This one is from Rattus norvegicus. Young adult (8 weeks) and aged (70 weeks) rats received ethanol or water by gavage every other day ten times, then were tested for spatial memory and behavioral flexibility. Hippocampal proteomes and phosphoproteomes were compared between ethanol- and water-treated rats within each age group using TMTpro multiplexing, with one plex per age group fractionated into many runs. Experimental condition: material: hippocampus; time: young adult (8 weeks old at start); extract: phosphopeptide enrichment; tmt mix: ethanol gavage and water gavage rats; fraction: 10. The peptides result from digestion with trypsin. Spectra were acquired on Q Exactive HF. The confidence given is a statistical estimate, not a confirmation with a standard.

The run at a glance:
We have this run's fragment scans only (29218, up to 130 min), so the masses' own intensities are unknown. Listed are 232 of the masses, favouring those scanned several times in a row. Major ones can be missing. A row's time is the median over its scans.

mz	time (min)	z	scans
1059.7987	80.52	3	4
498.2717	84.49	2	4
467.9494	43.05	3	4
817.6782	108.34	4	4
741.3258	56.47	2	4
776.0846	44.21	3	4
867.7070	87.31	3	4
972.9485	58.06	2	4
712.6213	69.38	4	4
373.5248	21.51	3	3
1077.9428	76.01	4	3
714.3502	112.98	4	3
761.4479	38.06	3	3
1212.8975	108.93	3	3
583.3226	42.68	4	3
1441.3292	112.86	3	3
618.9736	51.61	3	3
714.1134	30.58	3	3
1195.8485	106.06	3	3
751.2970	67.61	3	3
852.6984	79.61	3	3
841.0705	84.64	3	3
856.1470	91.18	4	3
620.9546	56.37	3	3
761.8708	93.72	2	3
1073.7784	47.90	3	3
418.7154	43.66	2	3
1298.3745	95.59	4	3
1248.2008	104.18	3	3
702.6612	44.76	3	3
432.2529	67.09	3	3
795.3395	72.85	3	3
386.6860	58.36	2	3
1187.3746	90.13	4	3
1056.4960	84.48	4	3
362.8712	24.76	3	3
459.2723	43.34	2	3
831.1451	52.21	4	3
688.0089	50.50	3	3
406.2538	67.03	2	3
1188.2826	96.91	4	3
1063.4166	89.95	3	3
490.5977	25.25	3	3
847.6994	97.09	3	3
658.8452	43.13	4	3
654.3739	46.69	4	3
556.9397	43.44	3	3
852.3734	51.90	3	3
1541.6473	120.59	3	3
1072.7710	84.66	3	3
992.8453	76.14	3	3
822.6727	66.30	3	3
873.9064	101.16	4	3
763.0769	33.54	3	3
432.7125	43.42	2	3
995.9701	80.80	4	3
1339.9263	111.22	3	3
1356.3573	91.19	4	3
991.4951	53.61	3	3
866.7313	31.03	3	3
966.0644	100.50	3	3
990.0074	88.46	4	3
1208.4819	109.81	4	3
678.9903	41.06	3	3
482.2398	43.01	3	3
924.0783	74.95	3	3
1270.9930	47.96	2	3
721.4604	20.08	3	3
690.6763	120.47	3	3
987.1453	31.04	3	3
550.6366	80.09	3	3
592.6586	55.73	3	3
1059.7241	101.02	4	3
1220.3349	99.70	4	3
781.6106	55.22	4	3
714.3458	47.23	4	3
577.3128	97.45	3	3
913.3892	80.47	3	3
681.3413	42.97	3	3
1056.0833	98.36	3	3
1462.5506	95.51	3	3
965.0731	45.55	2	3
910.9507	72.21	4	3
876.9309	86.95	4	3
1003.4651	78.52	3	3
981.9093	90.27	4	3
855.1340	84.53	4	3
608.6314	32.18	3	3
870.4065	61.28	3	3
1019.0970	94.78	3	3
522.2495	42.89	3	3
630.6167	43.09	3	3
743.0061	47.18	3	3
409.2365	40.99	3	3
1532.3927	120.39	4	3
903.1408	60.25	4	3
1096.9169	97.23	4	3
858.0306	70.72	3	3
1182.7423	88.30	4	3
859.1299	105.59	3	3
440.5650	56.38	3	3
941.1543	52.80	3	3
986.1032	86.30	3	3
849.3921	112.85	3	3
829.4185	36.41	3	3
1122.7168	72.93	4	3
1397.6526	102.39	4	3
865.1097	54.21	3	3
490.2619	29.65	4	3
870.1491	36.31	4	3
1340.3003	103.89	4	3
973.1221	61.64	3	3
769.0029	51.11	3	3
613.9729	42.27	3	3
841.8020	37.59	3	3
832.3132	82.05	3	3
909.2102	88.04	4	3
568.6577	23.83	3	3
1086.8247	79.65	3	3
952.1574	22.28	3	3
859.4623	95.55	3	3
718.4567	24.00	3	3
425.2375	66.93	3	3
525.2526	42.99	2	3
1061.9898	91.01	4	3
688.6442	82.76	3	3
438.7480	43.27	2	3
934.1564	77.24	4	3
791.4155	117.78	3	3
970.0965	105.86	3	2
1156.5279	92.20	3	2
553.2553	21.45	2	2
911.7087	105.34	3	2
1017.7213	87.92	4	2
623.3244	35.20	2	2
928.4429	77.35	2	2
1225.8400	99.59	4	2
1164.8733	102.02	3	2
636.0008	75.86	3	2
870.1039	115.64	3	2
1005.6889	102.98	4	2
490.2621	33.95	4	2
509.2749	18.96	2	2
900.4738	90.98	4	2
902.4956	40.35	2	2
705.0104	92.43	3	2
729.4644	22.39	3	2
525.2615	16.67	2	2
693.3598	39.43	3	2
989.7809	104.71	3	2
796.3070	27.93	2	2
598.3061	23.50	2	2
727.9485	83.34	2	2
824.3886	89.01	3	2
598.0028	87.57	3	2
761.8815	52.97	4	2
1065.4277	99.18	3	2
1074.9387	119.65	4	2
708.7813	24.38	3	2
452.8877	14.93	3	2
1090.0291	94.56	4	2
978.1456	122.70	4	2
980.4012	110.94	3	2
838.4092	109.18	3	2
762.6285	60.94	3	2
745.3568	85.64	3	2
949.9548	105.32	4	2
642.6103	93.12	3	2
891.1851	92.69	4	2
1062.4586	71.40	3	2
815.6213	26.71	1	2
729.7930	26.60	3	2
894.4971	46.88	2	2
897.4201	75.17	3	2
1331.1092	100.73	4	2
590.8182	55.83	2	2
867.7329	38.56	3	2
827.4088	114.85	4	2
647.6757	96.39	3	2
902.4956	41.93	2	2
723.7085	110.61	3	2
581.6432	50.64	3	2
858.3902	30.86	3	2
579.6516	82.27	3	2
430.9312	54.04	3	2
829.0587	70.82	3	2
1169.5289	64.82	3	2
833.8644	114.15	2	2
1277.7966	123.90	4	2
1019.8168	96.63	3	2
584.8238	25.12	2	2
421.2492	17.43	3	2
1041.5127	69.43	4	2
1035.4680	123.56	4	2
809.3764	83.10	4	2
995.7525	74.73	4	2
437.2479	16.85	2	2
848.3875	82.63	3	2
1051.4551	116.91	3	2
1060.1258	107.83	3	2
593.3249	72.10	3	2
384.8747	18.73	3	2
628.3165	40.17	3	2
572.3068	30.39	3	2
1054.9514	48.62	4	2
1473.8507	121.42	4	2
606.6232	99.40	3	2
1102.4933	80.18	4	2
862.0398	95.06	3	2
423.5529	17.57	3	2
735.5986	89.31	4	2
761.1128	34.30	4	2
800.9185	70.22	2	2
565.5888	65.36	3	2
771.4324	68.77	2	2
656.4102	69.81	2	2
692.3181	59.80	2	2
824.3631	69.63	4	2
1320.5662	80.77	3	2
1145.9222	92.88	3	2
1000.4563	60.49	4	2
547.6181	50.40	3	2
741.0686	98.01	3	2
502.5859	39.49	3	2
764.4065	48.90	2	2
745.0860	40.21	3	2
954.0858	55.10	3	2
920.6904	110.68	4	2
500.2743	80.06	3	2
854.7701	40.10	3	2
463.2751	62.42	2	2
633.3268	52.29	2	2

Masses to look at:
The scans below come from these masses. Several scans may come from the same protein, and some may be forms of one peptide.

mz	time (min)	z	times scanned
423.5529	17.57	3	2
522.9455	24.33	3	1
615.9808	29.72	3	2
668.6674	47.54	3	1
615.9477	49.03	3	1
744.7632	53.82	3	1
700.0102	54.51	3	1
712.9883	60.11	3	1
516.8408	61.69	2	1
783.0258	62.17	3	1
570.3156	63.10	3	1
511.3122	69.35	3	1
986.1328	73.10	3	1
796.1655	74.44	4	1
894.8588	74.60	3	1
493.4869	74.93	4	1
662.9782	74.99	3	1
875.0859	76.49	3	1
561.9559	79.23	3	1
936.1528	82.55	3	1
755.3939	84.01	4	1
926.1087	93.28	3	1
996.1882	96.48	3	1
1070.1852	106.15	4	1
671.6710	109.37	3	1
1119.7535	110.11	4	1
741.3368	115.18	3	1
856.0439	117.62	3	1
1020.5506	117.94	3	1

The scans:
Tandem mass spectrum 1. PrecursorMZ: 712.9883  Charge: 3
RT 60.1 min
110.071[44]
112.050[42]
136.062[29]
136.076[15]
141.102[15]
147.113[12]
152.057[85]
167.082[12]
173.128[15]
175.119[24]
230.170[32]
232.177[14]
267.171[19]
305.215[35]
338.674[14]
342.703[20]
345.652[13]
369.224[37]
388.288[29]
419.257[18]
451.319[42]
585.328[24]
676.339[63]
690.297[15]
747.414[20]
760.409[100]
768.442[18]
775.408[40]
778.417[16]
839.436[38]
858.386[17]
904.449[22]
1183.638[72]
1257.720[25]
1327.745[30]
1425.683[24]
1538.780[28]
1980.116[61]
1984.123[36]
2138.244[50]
Explained peaks: y8-H3PO4 at 760.409 | b4 at 676.339 | b5 at 775.408 | y3 at 369.224 | cleaved tag at 305.215 | y1 at 175.119 | b6 at 904.449 | a5 at 747.414 | b2 at 419.257 | y8 at 858.386 | y6 at 690.297 | y6^2+ at 345.652
Putative peptide: (tmtpro)-GGPC(cam)VESC(cam)GAPAPGS(ph)PPR - 90%

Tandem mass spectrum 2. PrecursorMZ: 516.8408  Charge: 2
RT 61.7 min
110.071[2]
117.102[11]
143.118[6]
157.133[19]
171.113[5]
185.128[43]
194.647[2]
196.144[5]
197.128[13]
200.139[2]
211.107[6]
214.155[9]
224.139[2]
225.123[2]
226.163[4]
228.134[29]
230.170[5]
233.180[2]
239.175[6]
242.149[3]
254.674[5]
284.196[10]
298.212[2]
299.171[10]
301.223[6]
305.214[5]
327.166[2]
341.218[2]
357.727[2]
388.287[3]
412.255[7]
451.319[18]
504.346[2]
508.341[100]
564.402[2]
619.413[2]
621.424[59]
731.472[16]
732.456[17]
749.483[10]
Explained peaks: y2 at 508.341 | y3 at 621.424 | b2 at 185.128 | internal VQ at 228.134 | a2 at 157.133 | y1 at 451.319 | y4-NH3 at 732.456 | y4-H2O at 731.472 | internal AVQ at 299.171 | y4 at 749.483 | b3 at 284.196 | internal QI-CO at 214.155 | b4 at 412.255 | internal AV-CO at 143.118 | internal AV at 171.113 | cleaved tag at 305.214 | internal QI at 242.149 | internal VQI at 341.218 | internal VQ-CO at 200.139
Putative peptide: LAVQIGK(tmtpro) - 98%

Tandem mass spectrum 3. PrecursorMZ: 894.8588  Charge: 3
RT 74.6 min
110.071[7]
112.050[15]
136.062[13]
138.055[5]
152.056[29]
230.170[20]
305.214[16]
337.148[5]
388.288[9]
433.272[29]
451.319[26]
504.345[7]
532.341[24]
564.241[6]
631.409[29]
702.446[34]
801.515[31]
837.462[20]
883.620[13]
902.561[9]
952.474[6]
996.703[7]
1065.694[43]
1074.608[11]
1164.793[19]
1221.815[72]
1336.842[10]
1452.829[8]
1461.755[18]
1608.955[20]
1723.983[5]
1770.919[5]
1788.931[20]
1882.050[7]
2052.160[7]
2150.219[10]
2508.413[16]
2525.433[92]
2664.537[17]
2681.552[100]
Explained peaks: y6 at 1221.815 | b4 at 702.446 | b5 at 801.515 | b3 at 631.409 | b1 at 433.272 | y1 at 451.319 | b2 at 532.341 | y10 at 1608.955 | y5 at 1164.793 | b12 at 1461.755 | cleaved tag at 305.214 | y2 at 883.620 | b8 at 1074.608 | y7 at 1336.842 | b6 at 902.561 | a2 at 504.345 | y3 at 996.703 | y13 at 1882.050 | y15 at 2052.160 | y11 at 1723.983
Putative peptide: (tmtpro)-QVVAVTGDGTNDGPALK(tmtpro)K(tmtpro) - 99%

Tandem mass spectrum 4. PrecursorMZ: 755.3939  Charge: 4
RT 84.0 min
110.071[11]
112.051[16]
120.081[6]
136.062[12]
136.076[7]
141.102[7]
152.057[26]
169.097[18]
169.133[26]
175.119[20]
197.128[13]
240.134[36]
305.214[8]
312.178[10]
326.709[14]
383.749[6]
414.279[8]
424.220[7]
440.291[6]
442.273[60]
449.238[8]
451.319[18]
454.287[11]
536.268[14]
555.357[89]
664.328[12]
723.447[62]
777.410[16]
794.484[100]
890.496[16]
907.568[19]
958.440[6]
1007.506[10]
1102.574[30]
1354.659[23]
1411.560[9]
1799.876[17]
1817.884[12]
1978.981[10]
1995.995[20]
Explained peaks: b5 at 794.484 | b2 at 555.357 | b4 at 723.447 | b1 at 442.273 | internal PAA at 240.134 | y9 at 1102.574 | internal PV-CO at 169.133 | y1 at 175.119 | b6 at 907.568 | internal PA at 169.097 | y7 at 890.496 | y6 at 777.410 | y4 at 536.268 | b3^2+ at 326.709 | internal PV at 197.128 | y17-H3PO4 at 1817.884 | y5 at 664.328 | H immonium at 110.071 | b6^2+ at 454.287 | y2 at 312.178 | a1 at 414.279 | y3 at 449.238 | cleaved tag at 305.214 | internal PA-CO at 141.102 | y17^2+ at 958.440
Putative peptide: (tmtpro)-HIPAALPVSGTLSS(ph)SNPDLLQSHHR - 25% or (tmtpro)-HIPAALPVSGTLSSS(ph)NPDLLQSHHR - 25% or (tmtpro)-HIPAALPVSGTLS(ph)SSNPDLLQSHHR - 25% or (tmtpro)-HIPAALPVS(ph)GTLSSSNPDLLQSHHR - 15%

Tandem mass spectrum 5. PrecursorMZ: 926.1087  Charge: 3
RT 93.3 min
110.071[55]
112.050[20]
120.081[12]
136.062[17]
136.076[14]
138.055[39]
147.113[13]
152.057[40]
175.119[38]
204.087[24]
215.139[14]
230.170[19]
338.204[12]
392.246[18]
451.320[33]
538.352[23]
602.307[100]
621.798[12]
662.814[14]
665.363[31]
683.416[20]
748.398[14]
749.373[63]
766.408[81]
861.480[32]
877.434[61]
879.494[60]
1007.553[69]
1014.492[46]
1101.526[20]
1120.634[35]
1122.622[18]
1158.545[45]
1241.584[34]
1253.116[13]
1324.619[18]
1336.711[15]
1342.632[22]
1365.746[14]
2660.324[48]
Explained peaks: y5 at 602.307 | b4 at 766.408 | b6 at 1007.553 | y6 at 749.373 | y7 at 877.434 | b5 at 879.494 | H immonium at 110.071 | y8 at 1014.492 | y10 at 1158.545 | y1 at 175.119 | b7 at 1120.634 | y11-H3PO4 at 1241.584 | b5-H2O at 861.480 | b3 at 665.363 | y12-H3PO4 at 1342.632 | y9 at 1101.526 | b1 at 392.246 | b9 at 1336.711 | b4-H2O at 748.398 | internal TL at 215.139 | F immonium at 120.081
Putative peptide: (tmtpro)-SIC(cam)TLQITDTT(ph)GSHQFPAMQR - 90% or (tmtpro)-SIC(cam)TLQITDT(ph)TGSHQFPAMQR - 5%

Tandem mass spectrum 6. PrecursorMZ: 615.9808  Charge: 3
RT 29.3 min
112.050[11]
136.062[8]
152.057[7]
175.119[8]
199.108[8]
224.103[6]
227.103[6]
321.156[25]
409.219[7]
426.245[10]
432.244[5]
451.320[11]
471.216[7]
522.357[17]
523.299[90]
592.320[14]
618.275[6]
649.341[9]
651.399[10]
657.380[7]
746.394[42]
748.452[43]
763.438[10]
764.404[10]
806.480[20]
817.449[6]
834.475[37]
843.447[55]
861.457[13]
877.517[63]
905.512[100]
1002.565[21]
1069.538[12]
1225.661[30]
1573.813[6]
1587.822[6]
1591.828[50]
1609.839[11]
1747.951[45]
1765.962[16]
Explained peaks: b7 at 905.512 | y5 at 523.299 | a7 at 877.517 | y9-H3PO4 at 843.447 | y8-H3PO4 at 746.394 | b6 at 834.475 | b11-H3PO4 at 1225.661 | b8 at 1002.565 | a6 at 806.480 | y6-H3PO4 at 592.320 | b5 at 763.438 | y4 at 426.245 | y7-H3PO4 at 649.341 | y1 at 175.119 | y9^2+ at 471.216 | y4-NH3 at 409.219 | b6-NH3 at 817.449
Putative peptide: (tmtpro)-RGSSAAAPPGS(ph)PPPGR - 99%

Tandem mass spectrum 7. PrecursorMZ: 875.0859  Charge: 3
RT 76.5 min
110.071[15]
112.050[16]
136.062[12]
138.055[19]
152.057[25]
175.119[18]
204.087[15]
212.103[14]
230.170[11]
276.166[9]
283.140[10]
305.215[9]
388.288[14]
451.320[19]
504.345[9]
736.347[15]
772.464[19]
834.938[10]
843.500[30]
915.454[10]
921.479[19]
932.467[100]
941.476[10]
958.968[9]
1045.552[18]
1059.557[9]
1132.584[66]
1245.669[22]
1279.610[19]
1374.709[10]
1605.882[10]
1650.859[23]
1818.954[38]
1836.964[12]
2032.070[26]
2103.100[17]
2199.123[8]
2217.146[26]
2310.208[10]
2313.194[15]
Explained peaks: nothing assigned
Putative peptide: no confident match

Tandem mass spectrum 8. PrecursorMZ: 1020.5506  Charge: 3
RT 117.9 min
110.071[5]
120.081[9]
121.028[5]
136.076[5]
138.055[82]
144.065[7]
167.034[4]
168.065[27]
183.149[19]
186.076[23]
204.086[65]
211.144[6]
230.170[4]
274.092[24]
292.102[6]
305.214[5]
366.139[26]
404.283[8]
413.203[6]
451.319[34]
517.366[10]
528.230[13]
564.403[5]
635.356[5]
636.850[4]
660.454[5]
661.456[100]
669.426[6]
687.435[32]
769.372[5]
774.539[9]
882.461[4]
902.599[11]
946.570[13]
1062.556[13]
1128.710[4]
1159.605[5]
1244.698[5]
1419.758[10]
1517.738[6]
Explained peaks: y3 at 661.456 | y1 at 451.319 | b4-H3PO4 at 687.435 | internal PI-CO at 183.149 | b7-H3PO4 at 1062.556 | internal PISDD at 528.230 | y6 at 902.599 | b2 at 517.366 | b10-H3PO4 at 1419.758 | y4 at 774.539 | F immonium at 120.081 | b1 at 404.283 | internal PISD at 413.203 | internal PI at 211.144 | b10 at 1517.738 | cleaved tag at 305.214 | y2 at 564.403 | b8-H3PO4 at 1159.605 | b5 at 882.461
Putative peptide: (tmtpro)-VIST(ph)PPT(ph)PIFPISDDIGAIPIK(tmtpro) - 70% or (tmtpro)-VIS(ph)TPPT(ph)PIFPISDDIGAIPIK(tmtpro) - 25%

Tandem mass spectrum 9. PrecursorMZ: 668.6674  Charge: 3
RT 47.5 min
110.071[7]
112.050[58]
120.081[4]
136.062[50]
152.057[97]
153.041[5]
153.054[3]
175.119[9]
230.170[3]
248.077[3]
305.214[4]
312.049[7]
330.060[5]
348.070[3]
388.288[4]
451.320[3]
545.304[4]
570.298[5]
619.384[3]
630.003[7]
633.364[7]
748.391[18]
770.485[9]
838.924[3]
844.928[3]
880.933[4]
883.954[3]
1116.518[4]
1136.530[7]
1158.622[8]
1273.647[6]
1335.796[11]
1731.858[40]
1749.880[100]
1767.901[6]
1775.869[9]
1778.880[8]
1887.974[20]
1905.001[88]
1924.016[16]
Explained peaks: b4 at 748.391 | y3 at 770.485 | y1 at 175.119 | y7-H3PO4 at 1158.622 | b3 at 633.364 | b8-H3PO4 at 1136.530 | y8-H3PO4 at 1273.647 | F immonium at 120.081 | cleaved tag at 305.214 | y6^2+ at 545.304
Putative peptide: (tmtpro)-RGDDS(ph)FGDK(tmtpro)YR - 90%

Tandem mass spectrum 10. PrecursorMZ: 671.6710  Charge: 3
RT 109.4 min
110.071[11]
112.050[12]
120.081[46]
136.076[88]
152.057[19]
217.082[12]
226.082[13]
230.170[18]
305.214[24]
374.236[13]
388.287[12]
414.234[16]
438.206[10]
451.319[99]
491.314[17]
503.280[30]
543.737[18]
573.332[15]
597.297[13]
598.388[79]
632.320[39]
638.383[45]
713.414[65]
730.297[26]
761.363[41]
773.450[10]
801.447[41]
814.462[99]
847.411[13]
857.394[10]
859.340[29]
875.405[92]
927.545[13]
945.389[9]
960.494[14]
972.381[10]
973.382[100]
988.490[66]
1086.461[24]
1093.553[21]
Explained peaks: b5 at 973.382 | y4 at 814.462 | y1 at 451.319 | b5-H3PO4 at 875.405 | y2 at 598.388 | b6-H3PO4 at 988.490 | y3 at 713.414 | F immonium at 120.081 | b4-H3PO4 at 761.363 | b3-H3PO4 at 632.320 | b2-H3PO4 at 503.280 | b4 at 859.340 | b3 at 730.297 | cleaved tag at 305.214 | b6 at 1086.461 | y5 at 927.545 | internal TD at 217.082 | a5 at 945.389
Putative peptide: (tmtpro)-S(ph)EEENLLTDFK(tmtpro) - 99%

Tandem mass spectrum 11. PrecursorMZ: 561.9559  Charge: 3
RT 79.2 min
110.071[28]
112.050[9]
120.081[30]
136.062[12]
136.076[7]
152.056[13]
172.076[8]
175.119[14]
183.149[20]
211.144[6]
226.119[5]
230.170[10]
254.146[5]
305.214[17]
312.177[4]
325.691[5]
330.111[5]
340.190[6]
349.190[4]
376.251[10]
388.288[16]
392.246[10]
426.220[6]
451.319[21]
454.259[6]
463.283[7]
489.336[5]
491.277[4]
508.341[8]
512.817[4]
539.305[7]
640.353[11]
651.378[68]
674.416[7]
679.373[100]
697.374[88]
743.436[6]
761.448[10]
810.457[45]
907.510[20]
Explained peaks: b4-H3PO4 at 679.373 | y6 at 697.374 | y7 at 810.457 | F immonium at 120.081 | H immonium at 110.071 | y8 at 907.510 | internal PL-CO at 183.149 | cleaved tag at 305.214 | y1 at 175.119 | y5 at 640.353 | b1 at 392.246 | y4 at 539.305 | b2 at 463.283 | y8^2+ at 454.259 | internal PL at 211.144 | y3 at 426.220 | y6^2+ at 349.190 | y2 at 312.177
Putative peptide: (tmtpro)-SAS(ph)FPLGTINHR - 99%

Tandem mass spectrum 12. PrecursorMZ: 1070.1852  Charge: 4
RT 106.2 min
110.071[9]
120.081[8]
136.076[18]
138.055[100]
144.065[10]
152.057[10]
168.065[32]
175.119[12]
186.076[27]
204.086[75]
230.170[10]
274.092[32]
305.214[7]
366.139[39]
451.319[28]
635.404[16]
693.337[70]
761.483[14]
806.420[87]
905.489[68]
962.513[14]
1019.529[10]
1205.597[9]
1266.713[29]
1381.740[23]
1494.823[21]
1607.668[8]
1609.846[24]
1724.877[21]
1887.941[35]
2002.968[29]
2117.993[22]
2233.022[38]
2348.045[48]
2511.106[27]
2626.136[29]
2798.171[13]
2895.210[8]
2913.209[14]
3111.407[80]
Explained peaks: b5 at 806.420 | b4 at 693.337 | b6 at 905.489 | y8 at 1266.713 | y1 at 451.319 | y11 at 1609.846 | y9 at 1381.740 | y12 at 1724.877 | y10 at 1494.823 | Y immonium at 136.076 | b7 at 962.513 | y4 at 761.483 | b8 at 1019.529 | b10 at 1205.597 | F immonium at 120.081 | cleaved tag at 305.214
Putative peptide: (tmtpro)-SDADLVGGGEDGDDY(ph)DDDDY(ph)DDIDSDRFPVNK(tmtpro) - 90%

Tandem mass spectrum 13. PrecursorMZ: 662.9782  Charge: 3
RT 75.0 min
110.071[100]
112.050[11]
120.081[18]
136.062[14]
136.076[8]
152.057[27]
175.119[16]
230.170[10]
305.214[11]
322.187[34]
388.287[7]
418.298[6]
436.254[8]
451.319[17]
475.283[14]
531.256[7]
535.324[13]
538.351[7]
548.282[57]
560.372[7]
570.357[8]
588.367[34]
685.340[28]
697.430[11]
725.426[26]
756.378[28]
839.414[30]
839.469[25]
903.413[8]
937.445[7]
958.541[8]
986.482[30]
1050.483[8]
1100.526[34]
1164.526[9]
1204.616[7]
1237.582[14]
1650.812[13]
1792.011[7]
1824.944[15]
Explained peaks: H immonium at 110.071 | y4 at 548.282 | b3-H3PO4 at 588.367 | y2 at 322.187 | y9-CH4SO at 1100.526 | y7-CH4SO at 839.414 | y8-CH4SO at 986.482 | y6 at 756.378 | y5 at 685.340 | b4-H3PO4 at 725.426 | b5-H3PO4 at 839.469 | F immonium at 120.081 | y1 at 175.119 | b2-H3PO4 at 475.283 | y10-CH4SO at 1237.582 | cleaved tag at 305.214 | y9 at 1164.526 | y8 at 1050.483 | y7 at 903.413 | b8-H3PO4 at 1204.616 | y4-NH3 at 531.256 | b5 at 937.445
Putative peptide: (tmtpro)-TS(ph)IHNFM(ox)AHPEFR - 60% or (tmtpro)-T(ph)SIHNFM(ox)AHPEFR - 35%

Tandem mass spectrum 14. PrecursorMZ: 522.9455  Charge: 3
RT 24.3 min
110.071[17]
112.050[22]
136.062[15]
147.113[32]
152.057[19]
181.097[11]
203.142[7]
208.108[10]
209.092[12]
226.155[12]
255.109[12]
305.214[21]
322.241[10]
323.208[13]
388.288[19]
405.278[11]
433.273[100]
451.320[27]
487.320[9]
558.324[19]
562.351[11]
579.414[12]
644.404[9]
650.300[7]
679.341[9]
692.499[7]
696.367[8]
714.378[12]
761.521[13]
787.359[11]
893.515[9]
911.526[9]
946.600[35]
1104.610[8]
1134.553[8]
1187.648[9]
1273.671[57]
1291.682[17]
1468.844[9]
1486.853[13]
Explained peaks: nothing assigned
Putative peptide: no reliable match

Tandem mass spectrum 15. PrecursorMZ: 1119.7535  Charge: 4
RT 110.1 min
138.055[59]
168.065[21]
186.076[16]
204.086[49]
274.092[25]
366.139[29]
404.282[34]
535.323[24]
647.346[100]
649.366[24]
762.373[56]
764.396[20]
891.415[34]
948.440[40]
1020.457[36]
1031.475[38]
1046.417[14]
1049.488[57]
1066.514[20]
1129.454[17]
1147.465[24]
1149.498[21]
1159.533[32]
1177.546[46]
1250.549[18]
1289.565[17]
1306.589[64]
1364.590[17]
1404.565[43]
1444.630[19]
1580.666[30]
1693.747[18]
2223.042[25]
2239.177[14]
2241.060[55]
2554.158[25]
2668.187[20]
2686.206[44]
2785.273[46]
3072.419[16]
Explained peaks: y7 at 647.346 | b9-H3PO4 at 1306.589 | b7-H3PO4 at 1049.488 | y8 at 762.373 | y21 at 2241.060 | y26 at 2785.273 | b8-H3PO4 at 1177.546 | y25 at 2686.206 | b9 at 1404.565 | b6-H2O at 948.440 | y10 at 1020.457 | y9 at 891.415 | b1 at 404.282 | y15 at 1580.666 | y24-NH3 at 2554.158 | y21-H2O at 2223.042 | b7 at 1147.465 | b2 at 535.323 | b3 at 649.366 | y11 at 1149.498 | b4 at 764.396 | y25-H2O at 2668.187 | y12 at 1250.549 | y16 at 1693.747 | y13 at 1364.590 | b7-H2O at 1129.454 | y29 at 3072.419
Putative peptide: (tmtpro)-VMNDSDT(ph)QESSLVDQSDPISHLLSENTEEEN(deam)GGTGVTR - 90%

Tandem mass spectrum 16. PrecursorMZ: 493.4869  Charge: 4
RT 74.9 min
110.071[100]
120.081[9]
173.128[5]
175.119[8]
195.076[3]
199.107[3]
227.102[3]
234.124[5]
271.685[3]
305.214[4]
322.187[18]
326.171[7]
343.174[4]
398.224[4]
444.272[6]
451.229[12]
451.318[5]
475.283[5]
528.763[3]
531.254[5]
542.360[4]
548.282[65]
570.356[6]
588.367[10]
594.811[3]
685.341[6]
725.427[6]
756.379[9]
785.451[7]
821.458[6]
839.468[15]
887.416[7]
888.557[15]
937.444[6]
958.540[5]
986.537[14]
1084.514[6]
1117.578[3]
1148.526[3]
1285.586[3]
Explained peaks: H immonium at 110.071 | y4 at 548.282 | y2 at 322.187 | b5-H3PO4 at 839.468 | b6-H3PO4 at 986.537 | y3 at 451.229 | b3-H3PO4 at 588.367 | F immonium at 120.081 | y6 at 756.379 | y1 at 175.119 | y7 at 887.416 | y5 at 685.341 | b4-H3PO4 at 725.427 | b6 at 1084.514 | b5 at 937.444 | b2-H3PO4 at 475.283 | y4-NH3 at 531.254 | cleaved tag at 305.214 | y5^2+ at 343.174 | y9 at 1148.526 | internal PE-CO at 199.107 | internal PE at 227.102 | b7-H3PO4 at 1117.578 | y10 at 1285.586 | b8-H3PO4^2+ at 594.811
Putative peptide: (tmtpro)-TS(ph)IHNFMAHPEFR - 60% or (tmtpro)-T(ph)SIHNFMAHPEFR - 40%

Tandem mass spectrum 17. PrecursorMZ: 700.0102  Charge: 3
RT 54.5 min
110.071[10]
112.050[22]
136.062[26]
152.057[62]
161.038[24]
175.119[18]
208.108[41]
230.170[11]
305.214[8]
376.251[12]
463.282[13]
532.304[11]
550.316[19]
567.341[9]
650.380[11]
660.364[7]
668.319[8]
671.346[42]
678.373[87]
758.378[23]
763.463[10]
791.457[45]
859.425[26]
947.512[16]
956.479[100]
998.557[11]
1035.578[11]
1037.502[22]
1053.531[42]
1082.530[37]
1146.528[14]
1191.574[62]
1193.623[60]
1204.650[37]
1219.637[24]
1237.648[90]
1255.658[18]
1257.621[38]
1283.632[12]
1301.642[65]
Explained peaks: y9 at 956.479 | b4 at 678.373 | b5 at 791.457 | y10 at 1053.531 | y6 at 671.346 | y8 at 859.425 | y7 at 758.378 | b3 at 550.316 | y1 at 175.119 | b7-H3PO4 at 947.512 | b2 at 463.282 | b1 at 376.251 | b3-H2O at 532.304 | a4 at 650.380 | a5 at 763.463 | cleaved tag at 305.214 | b4-H2O at 660.364
Putative peptide: (tmtpro)-ASSQLSS(ph)PPTSPQSSPR - 80% or (tmtpro)-ASSQLS(ph)SPPTSPQSSPR - 15%

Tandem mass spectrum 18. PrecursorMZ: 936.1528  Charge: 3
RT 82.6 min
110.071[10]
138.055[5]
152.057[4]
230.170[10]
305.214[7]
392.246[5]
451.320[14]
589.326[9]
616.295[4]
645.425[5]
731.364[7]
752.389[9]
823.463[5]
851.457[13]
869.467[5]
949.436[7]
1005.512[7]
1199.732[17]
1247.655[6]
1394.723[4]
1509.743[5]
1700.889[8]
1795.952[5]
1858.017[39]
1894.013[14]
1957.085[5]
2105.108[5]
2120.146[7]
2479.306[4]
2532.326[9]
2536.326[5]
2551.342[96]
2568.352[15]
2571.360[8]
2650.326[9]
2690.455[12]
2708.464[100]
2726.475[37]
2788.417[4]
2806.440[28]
Explained peaks: y15 at 1858.017 | prec at 2806.440 | y9 at 1199.732 | y1 at 451.320 | b5-H3PO4 at 851.457 | b3-H3PO4 at 589.326 | b4-H3PO4 at 752.389 | y17 at 2120.146 | cleaved tag at 305.214 | b5 at 949.436 | b1 at 392.246 | y16 at 1957.085 | b11-H3PO4 at 1509.743
Putative peptide: (tmtpro)-SQS(ph)YVPTSGC(cam)RPPSGPSLIK(tmtpro) - 85%

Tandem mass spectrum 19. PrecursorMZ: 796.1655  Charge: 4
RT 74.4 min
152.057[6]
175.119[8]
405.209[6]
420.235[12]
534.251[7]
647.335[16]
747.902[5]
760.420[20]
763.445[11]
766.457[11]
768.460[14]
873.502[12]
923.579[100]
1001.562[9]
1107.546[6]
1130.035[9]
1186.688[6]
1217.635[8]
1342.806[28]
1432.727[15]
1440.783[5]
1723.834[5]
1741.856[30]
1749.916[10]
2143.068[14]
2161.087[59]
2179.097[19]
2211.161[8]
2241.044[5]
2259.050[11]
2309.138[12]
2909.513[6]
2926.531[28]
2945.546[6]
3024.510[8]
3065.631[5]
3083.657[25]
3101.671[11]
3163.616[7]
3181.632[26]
Explained peaks: b3 at 923.579 | y19-H3PO4 at 2161.087 | y15 at 1741.856 | b7-H3PO4 at 1342.806 | prec at 3181.632 | y6 at 760.420 | y5 at 647.335 | y12 at 1432.727 | y7 at 873.502 | b15 at 2309.138 | y19 at 2259.050 | b10 at 1749.916 | y19^2+ at 1130.035 | y8 at 1001.562 | b15-H3PO4 at 2211.161 | y1 at 175.119 | y10 at 1217.635 | y4 at 534.251 | y3 at 405.209 | y19-H2O at 2241.044 | y15-H2O at 1723.834 | b7 at 1440.783
Putative peptide: (tmtpro)-AK(tmtpro)DPPRS(ph)PPDSQSEQLLLETER - 99%

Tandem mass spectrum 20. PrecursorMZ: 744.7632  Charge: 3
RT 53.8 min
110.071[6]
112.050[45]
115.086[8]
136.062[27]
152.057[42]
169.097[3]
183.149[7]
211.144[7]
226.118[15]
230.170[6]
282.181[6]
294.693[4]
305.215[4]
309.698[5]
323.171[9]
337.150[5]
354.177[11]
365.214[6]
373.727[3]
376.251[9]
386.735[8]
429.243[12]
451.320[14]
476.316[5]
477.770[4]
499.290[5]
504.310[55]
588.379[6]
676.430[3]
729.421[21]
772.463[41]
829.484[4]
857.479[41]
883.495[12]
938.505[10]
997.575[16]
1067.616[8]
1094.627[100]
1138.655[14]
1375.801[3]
Explained peaks: y7 at 1094.627 | b2 at 504.310 | b5 at 857.479 | y4 at 772.463 | b4 at 729.421 | y6 at 997.575 | internal QP at 226.118 | b8 at 1138.655 | y1 at 451.320 | y5-NH3 at 883.495 | internal QPQ at 354.177 | internal PPQ at 323.171 | b1 at 376.251 | y4^2+ at 386.735 | b7 at 1067.616 | internal PL at 211.144 | internal PL-CO at 183.149 | y2 at 588.379 | H immonium at 110.071 | internal PLA at 282.181 | y6^2+ at 499.290 | a2 at 476.316 | y2^2+ at 294.693 | a5 at 829.484 | cleaved tag at 305.215 | y10 at 1375.801 | internal AP at 169.097
Putative peptide: (tmtpro)-AQPQQPLAPPQPSHK(tmtpro) - 99%

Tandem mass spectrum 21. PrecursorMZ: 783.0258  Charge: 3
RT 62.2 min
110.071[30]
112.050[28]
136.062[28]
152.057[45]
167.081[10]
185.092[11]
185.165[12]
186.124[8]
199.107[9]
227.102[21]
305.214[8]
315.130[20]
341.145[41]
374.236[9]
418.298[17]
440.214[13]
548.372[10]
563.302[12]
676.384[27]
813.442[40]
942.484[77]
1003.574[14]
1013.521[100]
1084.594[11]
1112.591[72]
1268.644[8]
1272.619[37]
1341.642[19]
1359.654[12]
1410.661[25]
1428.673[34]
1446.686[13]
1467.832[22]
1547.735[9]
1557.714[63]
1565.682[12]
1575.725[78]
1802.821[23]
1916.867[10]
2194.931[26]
Explained peaks: b6 at 1013.521 | b11 at 1575.725 | b5 at 942.484 | b7 at 1112.591 | b11-H2O at 1557.714 | internal PEN at 341.145 | b4 at 813.442 | b8 at 1272.619 | b10-H2O at 1428.673 | H immonium at 110.071 | b3 at 676.384 | internal EP at 227.102 | y3-H2O at 315.130 | b9-H2O at 1341.642 | b10 at 1446.686 | internal PENV at 440.214 | b2 at 563.302 | b9 at 1359.654 | a7 at 1084.594 | internal EP-CO at 199.107 | a11 at 1547.735 | cleaved tag at 305.214
Putative peptide: (tmtpro)-EEIHEAVC(cam)SSEPENVQAD - 99%

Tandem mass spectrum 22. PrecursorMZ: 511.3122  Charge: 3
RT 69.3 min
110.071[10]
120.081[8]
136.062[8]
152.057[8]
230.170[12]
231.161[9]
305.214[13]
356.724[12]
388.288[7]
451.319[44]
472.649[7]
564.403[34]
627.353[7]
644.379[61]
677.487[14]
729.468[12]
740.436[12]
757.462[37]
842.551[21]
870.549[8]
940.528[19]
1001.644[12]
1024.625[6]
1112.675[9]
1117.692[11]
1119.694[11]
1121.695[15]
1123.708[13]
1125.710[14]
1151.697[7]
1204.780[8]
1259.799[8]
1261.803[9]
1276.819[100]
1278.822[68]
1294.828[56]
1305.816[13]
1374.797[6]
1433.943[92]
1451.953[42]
Explained peaks: b3-H3PO4 at 644.379 | y1 at 451.319 | b4-H3PO4 at 757.462 | y2 at 564.403 | y5-NH3 at 940.528 | y3 at 677.487 | cleaved tag at 305.214 | b1^2+ at 231.161 | b5-H3PO4 at 870.549
Putative peptide: (tmtpro)-RNS(ph)LILK(tmtpro) - 50% or (tmtpro)-RNS(ph)ILLK(tmtpro) - 50%

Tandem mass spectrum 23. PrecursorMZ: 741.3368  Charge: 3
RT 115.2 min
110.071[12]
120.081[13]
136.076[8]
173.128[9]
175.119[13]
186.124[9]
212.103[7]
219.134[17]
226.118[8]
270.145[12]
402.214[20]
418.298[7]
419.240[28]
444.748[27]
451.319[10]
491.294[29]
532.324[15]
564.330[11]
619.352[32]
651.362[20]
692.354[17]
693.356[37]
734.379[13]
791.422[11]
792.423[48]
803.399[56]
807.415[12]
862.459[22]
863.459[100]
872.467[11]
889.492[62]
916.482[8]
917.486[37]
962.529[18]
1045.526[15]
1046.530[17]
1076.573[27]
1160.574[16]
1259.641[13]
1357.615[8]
Explained peaks: b4 at 651.362 | y2 at 219.134 | b6-H3PO4 at 807.415 | H immonium at 110.071 | b3 at 564.330
Putative peptide: (tmtpro)-SATSSS(ph)PGS(ph)PIHSLETSL - 20% or (tmtpro)-SATSSS(ph)PGS(ph)PLHSLETSL - 20% or (tmtpro)-SATSS(ph)SPGS(ph)PIHSLETSL - 5% or (tmtpro)-SATSSS(ph)PGSPIHS(ph)LETSL - 5%

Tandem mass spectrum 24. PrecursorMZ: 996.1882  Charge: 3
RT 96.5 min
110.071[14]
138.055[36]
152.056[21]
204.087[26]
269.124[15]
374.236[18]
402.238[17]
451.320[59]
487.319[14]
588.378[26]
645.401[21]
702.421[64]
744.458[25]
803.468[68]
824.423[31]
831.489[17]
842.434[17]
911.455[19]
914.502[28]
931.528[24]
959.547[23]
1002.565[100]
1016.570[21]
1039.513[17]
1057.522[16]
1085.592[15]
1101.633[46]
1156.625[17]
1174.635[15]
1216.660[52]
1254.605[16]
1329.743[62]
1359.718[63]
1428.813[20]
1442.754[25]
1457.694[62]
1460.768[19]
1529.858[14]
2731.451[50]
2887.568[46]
Explained peaks: y7 at 1002.565 | y5 at 803.468 | y4 at 702.421 | b12-H3PO4 at 1359.718 | y10 at 1329.743 | b12 at 1457.694 | y1 at 451.320 | y9 at 1216.660 | y8 at 1101.633 | b5-H2O at 824.423 | y6-NH3 at 914.502 | y2 at 588.378 | b5-H3PO4 at 744.458 | y6 at 931.528 | b7-H3PO4 at 959.547 | b8-H3PO4 at 1016.570 | y3 at 645.401 | y11 at 1428.813 | b13-H3PO4 at 1460.768 | b6-H2O at 911.455 | b5 at 842.434 | b6-H3PO4 at 831.489 | y5^2+ at 402.238 | b7-H2O at 1039.513 | b7 at 1057.522 | b10-H2O at 1254.605 | b10-H3PO4 at 1174.635 | y12 at 1529.858 | H immonium at 110.071 | b2-H3PO4 at 487.319
Putative peptide: (tmtpro)-S(ph)LGSLSQGSANATVLDVAQTGGHK(tmtpro) - 99%

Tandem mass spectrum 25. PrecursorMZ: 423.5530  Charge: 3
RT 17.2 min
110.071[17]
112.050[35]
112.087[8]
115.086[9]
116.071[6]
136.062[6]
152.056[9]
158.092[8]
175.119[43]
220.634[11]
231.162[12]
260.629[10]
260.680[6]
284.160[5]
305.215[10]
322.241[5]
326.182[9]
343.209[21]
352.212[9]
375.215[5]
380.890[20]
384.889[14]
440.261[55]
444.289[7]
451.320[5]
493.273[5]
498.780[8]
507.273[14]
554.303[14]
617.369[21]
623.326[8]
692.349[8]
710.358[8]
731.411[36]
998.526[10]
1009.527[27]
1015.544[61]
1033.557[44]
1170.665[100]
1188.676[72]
Explained peaks: y4 at 440.261 | y1 at 175.119 | b4-H3PO4 at 731.411 | y3 at 343.209 | b3-H3PO4 at 617.369 | y5 at 554.303 | b1^2+ at 231.162 | y4^2+ at 220.634 | cleaved tag at 305.215 | y3-NH3 at 326.182 | R-NH3 immonium at 112.087 | y7-H3PO4 at 710.358 | y6-H3PO4 at 623.326 | b7-H3PO4^2+ at 498.780 | y1-NH3 at 158.092
Putative peptide: (tmtpro)-RSS(ph)NPPAR - 80% or (tmtpro)-RS(ph)SNPPAR - 15%

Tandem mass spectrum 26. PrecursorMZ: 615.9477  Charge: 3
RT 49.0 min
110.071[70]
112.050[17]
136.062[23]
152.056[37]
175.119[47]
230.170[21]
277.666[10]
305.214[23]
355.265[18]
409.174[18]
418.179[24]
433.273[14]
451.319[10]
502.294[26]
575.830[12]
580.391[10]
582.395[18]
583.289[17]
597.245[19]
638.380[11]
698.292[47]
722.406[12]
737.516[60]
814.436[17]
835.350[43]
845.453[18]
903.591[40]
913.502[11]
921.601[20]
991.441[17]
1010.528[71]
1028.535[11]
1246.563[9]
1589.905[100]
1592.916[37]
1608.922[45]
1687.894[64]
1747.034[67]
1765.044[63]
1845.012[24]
Explained peaks: H immonium at 110.071 | y5 at 698.292 | y1 at 175.119 | y6 at 835.350 | b2-H3PO4 at 502.294 | y6^2+ at 418.179 | cleaved tag at 305.214 | y4 at 597.245 | y6-H2O^2+ at 409.174 | prec-H3PO4^3+ at 583.289 | y8 at 991.441 | b6-H3PO4 at 814.436 | b1 at 433.273 | b7-H3PO4 at 913.502 | y11 at 1246.563
Putative peptide: (tmtpro)-QS(ph)PSAGVHTFC(cam)DR - 98%

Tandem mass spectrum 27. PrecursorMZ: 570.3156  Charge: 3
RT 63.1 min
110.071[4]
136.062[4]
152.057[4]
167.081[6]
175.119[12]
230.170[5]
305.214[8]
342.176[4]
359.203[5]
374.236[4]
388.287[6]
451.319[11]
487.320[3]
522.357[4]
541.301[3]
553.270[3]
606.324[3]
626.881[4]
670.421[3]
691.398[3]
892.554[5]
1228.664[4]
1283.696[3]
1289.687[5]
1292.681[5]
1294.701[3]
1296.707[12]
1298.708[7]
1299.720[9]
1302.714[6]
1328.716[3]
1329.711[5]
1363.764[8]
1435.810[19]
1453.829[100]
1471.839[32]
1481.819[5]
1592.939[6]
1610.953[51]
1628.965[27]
Explained peaks: y1 at 175.119 | cleaved tag at 305.214 | y5 at 892.554 | y3 at 359.203 | b6-H3PO4^2+ at 626.881 | y3-NH3 at 342.176 | b3-H3PO4 at 606.324
Putative peptide: (tmtpro)-S(ph)MTLTK(tmtpro)PSR - 70% or (tmtpro)-SMT(ph)LTK(tmtpro)PSR - 20%

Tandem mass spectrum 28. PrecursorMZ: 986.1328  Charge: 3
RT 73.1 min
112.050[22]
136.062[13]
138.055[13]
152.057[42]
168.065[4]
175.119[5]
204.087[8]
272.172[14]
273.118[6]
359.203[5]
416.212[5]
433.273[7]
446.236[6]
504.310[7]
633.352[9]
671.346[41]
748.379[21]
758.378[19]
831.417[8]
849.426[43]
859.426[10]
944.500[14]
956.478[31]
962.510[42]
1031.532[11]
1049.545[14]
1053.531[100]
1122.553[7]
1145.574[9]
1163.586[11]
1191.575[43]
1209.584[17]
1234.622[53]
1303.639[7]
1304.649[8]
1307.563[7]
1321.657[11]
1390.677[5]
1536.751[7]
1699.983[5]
Explained peaks: y10 at 1053.531 | b9 at 1234.622 | b5 at 849.426 | b6 at 962.510 | y6 at 671.346 | y9 at 956.478 | b4 at 748.379 | y7 at 758.378 | y12-H3PO4 at 1209.584 | b6-H2O at 944.500 | b7 at 1049.545 | y2 at 272.172 | b10 at 1321.657 | b7-H2O at 1031.532 | b8 at 1163.586 | y8 at 859.426 | b3 at 633.352 | b8-H2O at 1145.574 | b10-H2O iso1 at 1304.649 | b5-H2O at 831.417 | y11-H3PO4 at 1122.553 | y12 at 1307.563 | b1 at 433.273 | b12 at 1536.751 | b10-H2O at 1303.639 | b2 at 504.310 | y4 at 446.236 | internal SNA at 273.118 | internal TISN at 416.212 | y3 at 359.203 | b11-H2O at 1390.677 | y1 at 175.119
Putative peptide: (tmtpro)-QAEDTISNASSQLSS(ph)PPTSPQSSPR - 95%

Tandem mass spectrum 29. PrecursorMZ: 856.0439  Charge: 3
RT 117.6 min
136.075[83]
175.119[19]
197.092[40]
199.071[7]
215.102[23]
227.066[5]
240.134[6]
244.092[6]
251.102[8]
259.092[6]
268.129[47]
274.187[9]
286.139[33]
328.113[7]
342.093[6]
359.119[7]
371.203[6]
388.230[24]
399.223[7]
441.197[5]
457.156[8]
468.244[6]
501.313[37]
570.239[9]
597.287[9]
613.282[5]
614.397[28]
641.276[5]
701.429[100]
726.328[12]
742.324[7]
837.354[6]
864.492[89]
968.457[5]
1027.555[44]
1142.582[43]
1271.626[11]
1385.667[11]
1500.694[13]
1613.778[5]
Explained peaks: y6 at 701.429 | y7 at 864.492 | Y immonium at 136.075 | b3-H2O at 268.129 | y8 at 1027.555 | y9 at 1142.582 | b2-H2O at 197.092 | y4 at 501.313 | b3 at 286.139 | y5 at 614.397 | y3 at 388.230 | b2 at 215.102 | y1 at 175.119 | y12 at 1500.694 | b7-H3PO4 at 726.328 | y10 at 1271.626 | y11 at 1385.667 | y2 at 274.187 | b6-H3PO4 at 597.287 | internal YS at 251.102 | internal DNE at 359.119 | b4 at 399.223 | y3-NH3 at 371.203 | b5-H3PO4 at 468.244 | internal EE at 259.092 | internal NE at 244.092 | y13 at 1613.778 | b9-H3PO4 at 968.457
Putative peptide: (ac)-ATALS(ph)EEELDNEDYYSLLNVR - 99%

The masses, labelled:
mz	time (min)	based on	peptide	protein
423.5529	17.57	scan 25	(tmtpro)-RSS(ph)NPPAR (site uncertain)	Eif4b
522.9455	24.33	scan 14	not assigned	-
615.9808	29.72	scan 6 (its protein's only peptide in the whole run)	(tmtpro)-RGSSAAAPPGS(ph)PPPGR	Stk32c (rests on one peptide)
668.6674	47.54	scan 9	(tmtpro)-RGDDS(ph)FGDK(tmtpro)YR	Eif4b
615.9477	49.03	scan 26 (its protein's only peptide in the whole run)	(tmtpro)-QS(ph)PSAGVHTFC(cam)DR	Wdtc1 (rests on one peptide)
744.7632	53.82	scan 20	(tmtpro)-AQPQQPLAPPQPSHK(tmtpro)	Rapgef2
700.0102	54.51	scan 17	(tmtpro)-ASSQLSS(ph)PPTSPQSSPR (site uncertain)	Rapgef2
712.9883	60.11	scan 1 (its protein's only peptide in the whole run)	(tmtpro)-GGPC(cam)VESC(cam)GAPAPGS(ph)PPR	Camkk2 (rests on one peptide)
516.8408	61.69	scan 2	LAVQIGK(tmtpro)	Atp2b2 (or a close relative)
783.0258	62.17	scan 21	(tmtpro)-EEIHEAVC(cam)SSEPENVQAD	Ptprz1
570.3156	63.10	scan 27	(tmtpro)-S(ph)MTLTK(tmtpro)PSR (site uncertain)	Rapgef2
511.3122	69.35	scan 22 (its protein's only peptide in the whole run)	(tmtpro)-RNS(ph)LILK(tmtpro) (I or L uncertain)	Mtmr10 (rests on one peptide)
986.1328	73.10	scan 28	(tmtpro)-QAEDTISNASSQLSS(ph)PPTSPQSSPR	Rapgef2
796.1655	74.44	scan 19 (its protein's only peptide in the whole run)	(tmtpro)-AK(tmtpro)DPPRS(ph)PPDSQSEQLLLETER	Plekho1 (rests on one peptide)
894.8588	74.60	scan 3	(tmtpro)-QVVAVTGDGTNDGPALK(tmtpro)K(tmtpro)	Atp2b2 (or a close relative)
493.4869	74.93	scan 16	(tmtpro)-TS(ph)IHNFMAHPEFR (site uncertain)	Atp2b2
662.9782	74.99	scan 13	(tmtpro)-TS(ph)IHNFM(ox)AHPEFR (site uncertain)	Atp2b2
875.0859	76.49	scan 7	not assigned	-
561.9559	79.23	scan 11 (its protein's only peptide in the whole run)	(tmtpro)-SAS(ph)FPLGTINHR	Rnf180 (rests on one peptide)
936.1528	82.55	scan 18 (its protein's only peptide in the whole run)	(tmtpro)-SQS(ph)YVPTSGC(cam)RPPSGPSLIK(tmtpro)	Plekha2 (rests on one peptide)
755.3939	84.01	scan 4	(tmtpro)-HIPAALPVSGTLSS(ph)SNPDLLQSHHR (site uncertain)	Rapgef2
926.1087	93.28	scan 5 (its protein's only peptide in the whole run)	(tmtpro)-SIC(cam)TLQITDTT(ph)GSHQFPAMQR (site uncertain)	Diras2 (rests on one peptide)
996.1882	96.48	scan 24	(tmtpro)-S(ph)LGSLSQGSANATVLDVAQTGGHK(tmtpro)	Rapgef2
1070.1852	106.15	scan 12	(tmtpro)-SDADLVGGGEDGDDY(ph)DDDDY(ph)DDIDSDRFPVNK(tmtpro)	Ptprz1
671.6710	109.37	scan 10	(tmtpro)-S(ph)EEENLLTDFK(tmtpro)	Ptprz1
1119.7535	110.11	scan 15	(tmtpro)-VMNDSDT(ph)QESSLVDQSDPISHLLSENTEEEN(deam)GGTGVTR	Ptprz1
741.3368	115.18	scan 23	(tmtpro)-SATSSS(ph)PGS(ph)PIHSLETSL (only a guess)	Atp2b2 (or a close relative), if the peptide is right
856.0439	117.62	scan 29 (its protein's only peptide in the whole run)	(ac)-ATALS(ph)EEELDNEDYYSLLNVR	Dnajc11 (rests on one peptide)
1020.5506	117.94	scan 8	(tmtpro)-VIST(ph)PPT(ph)PIFPISDDIGAIPIK(tmtpro) (site uncertain)	Ptprz1

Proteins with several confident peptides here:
- Scans 2, 3, 13 and 16: 3 peptides of Plasma membrane calcium-transporting ATPase 2 (Atp2b2, P11506). These scans cover residues 393-399, 813-830 and 1162-1174 of its 1243 residues. 2 of the peptides could also come from a close relative. Scan 23 may belong here too.
- Scans 4, 17, 20, 24, 27 and 28: 6 peptides of Rap guanine nucleotide exchange factor 2 (Rapgef2, F1M386). These scans cover residues 385-393, 571-595, 930-953, 1034-1048 and 1101-1125 of its 1496 residues.
- Scans 8, 10, 12, 15 and 21: 5 peptides of Receptor-type tyrosine-protein phosphatase zeta (Ptprz1, Q62656). These scans cover residues 304-321, 576-586, 1416-1447, 1461-1498 and 1682-1703 of its 2316 residues.
- Scans 9 and 25: 2 peptides of Eukaryotic translation initiation factor 4B (Eif4b, Q5RKG9). These scans cover residues 215-225 and 487-494 of its 611 residues.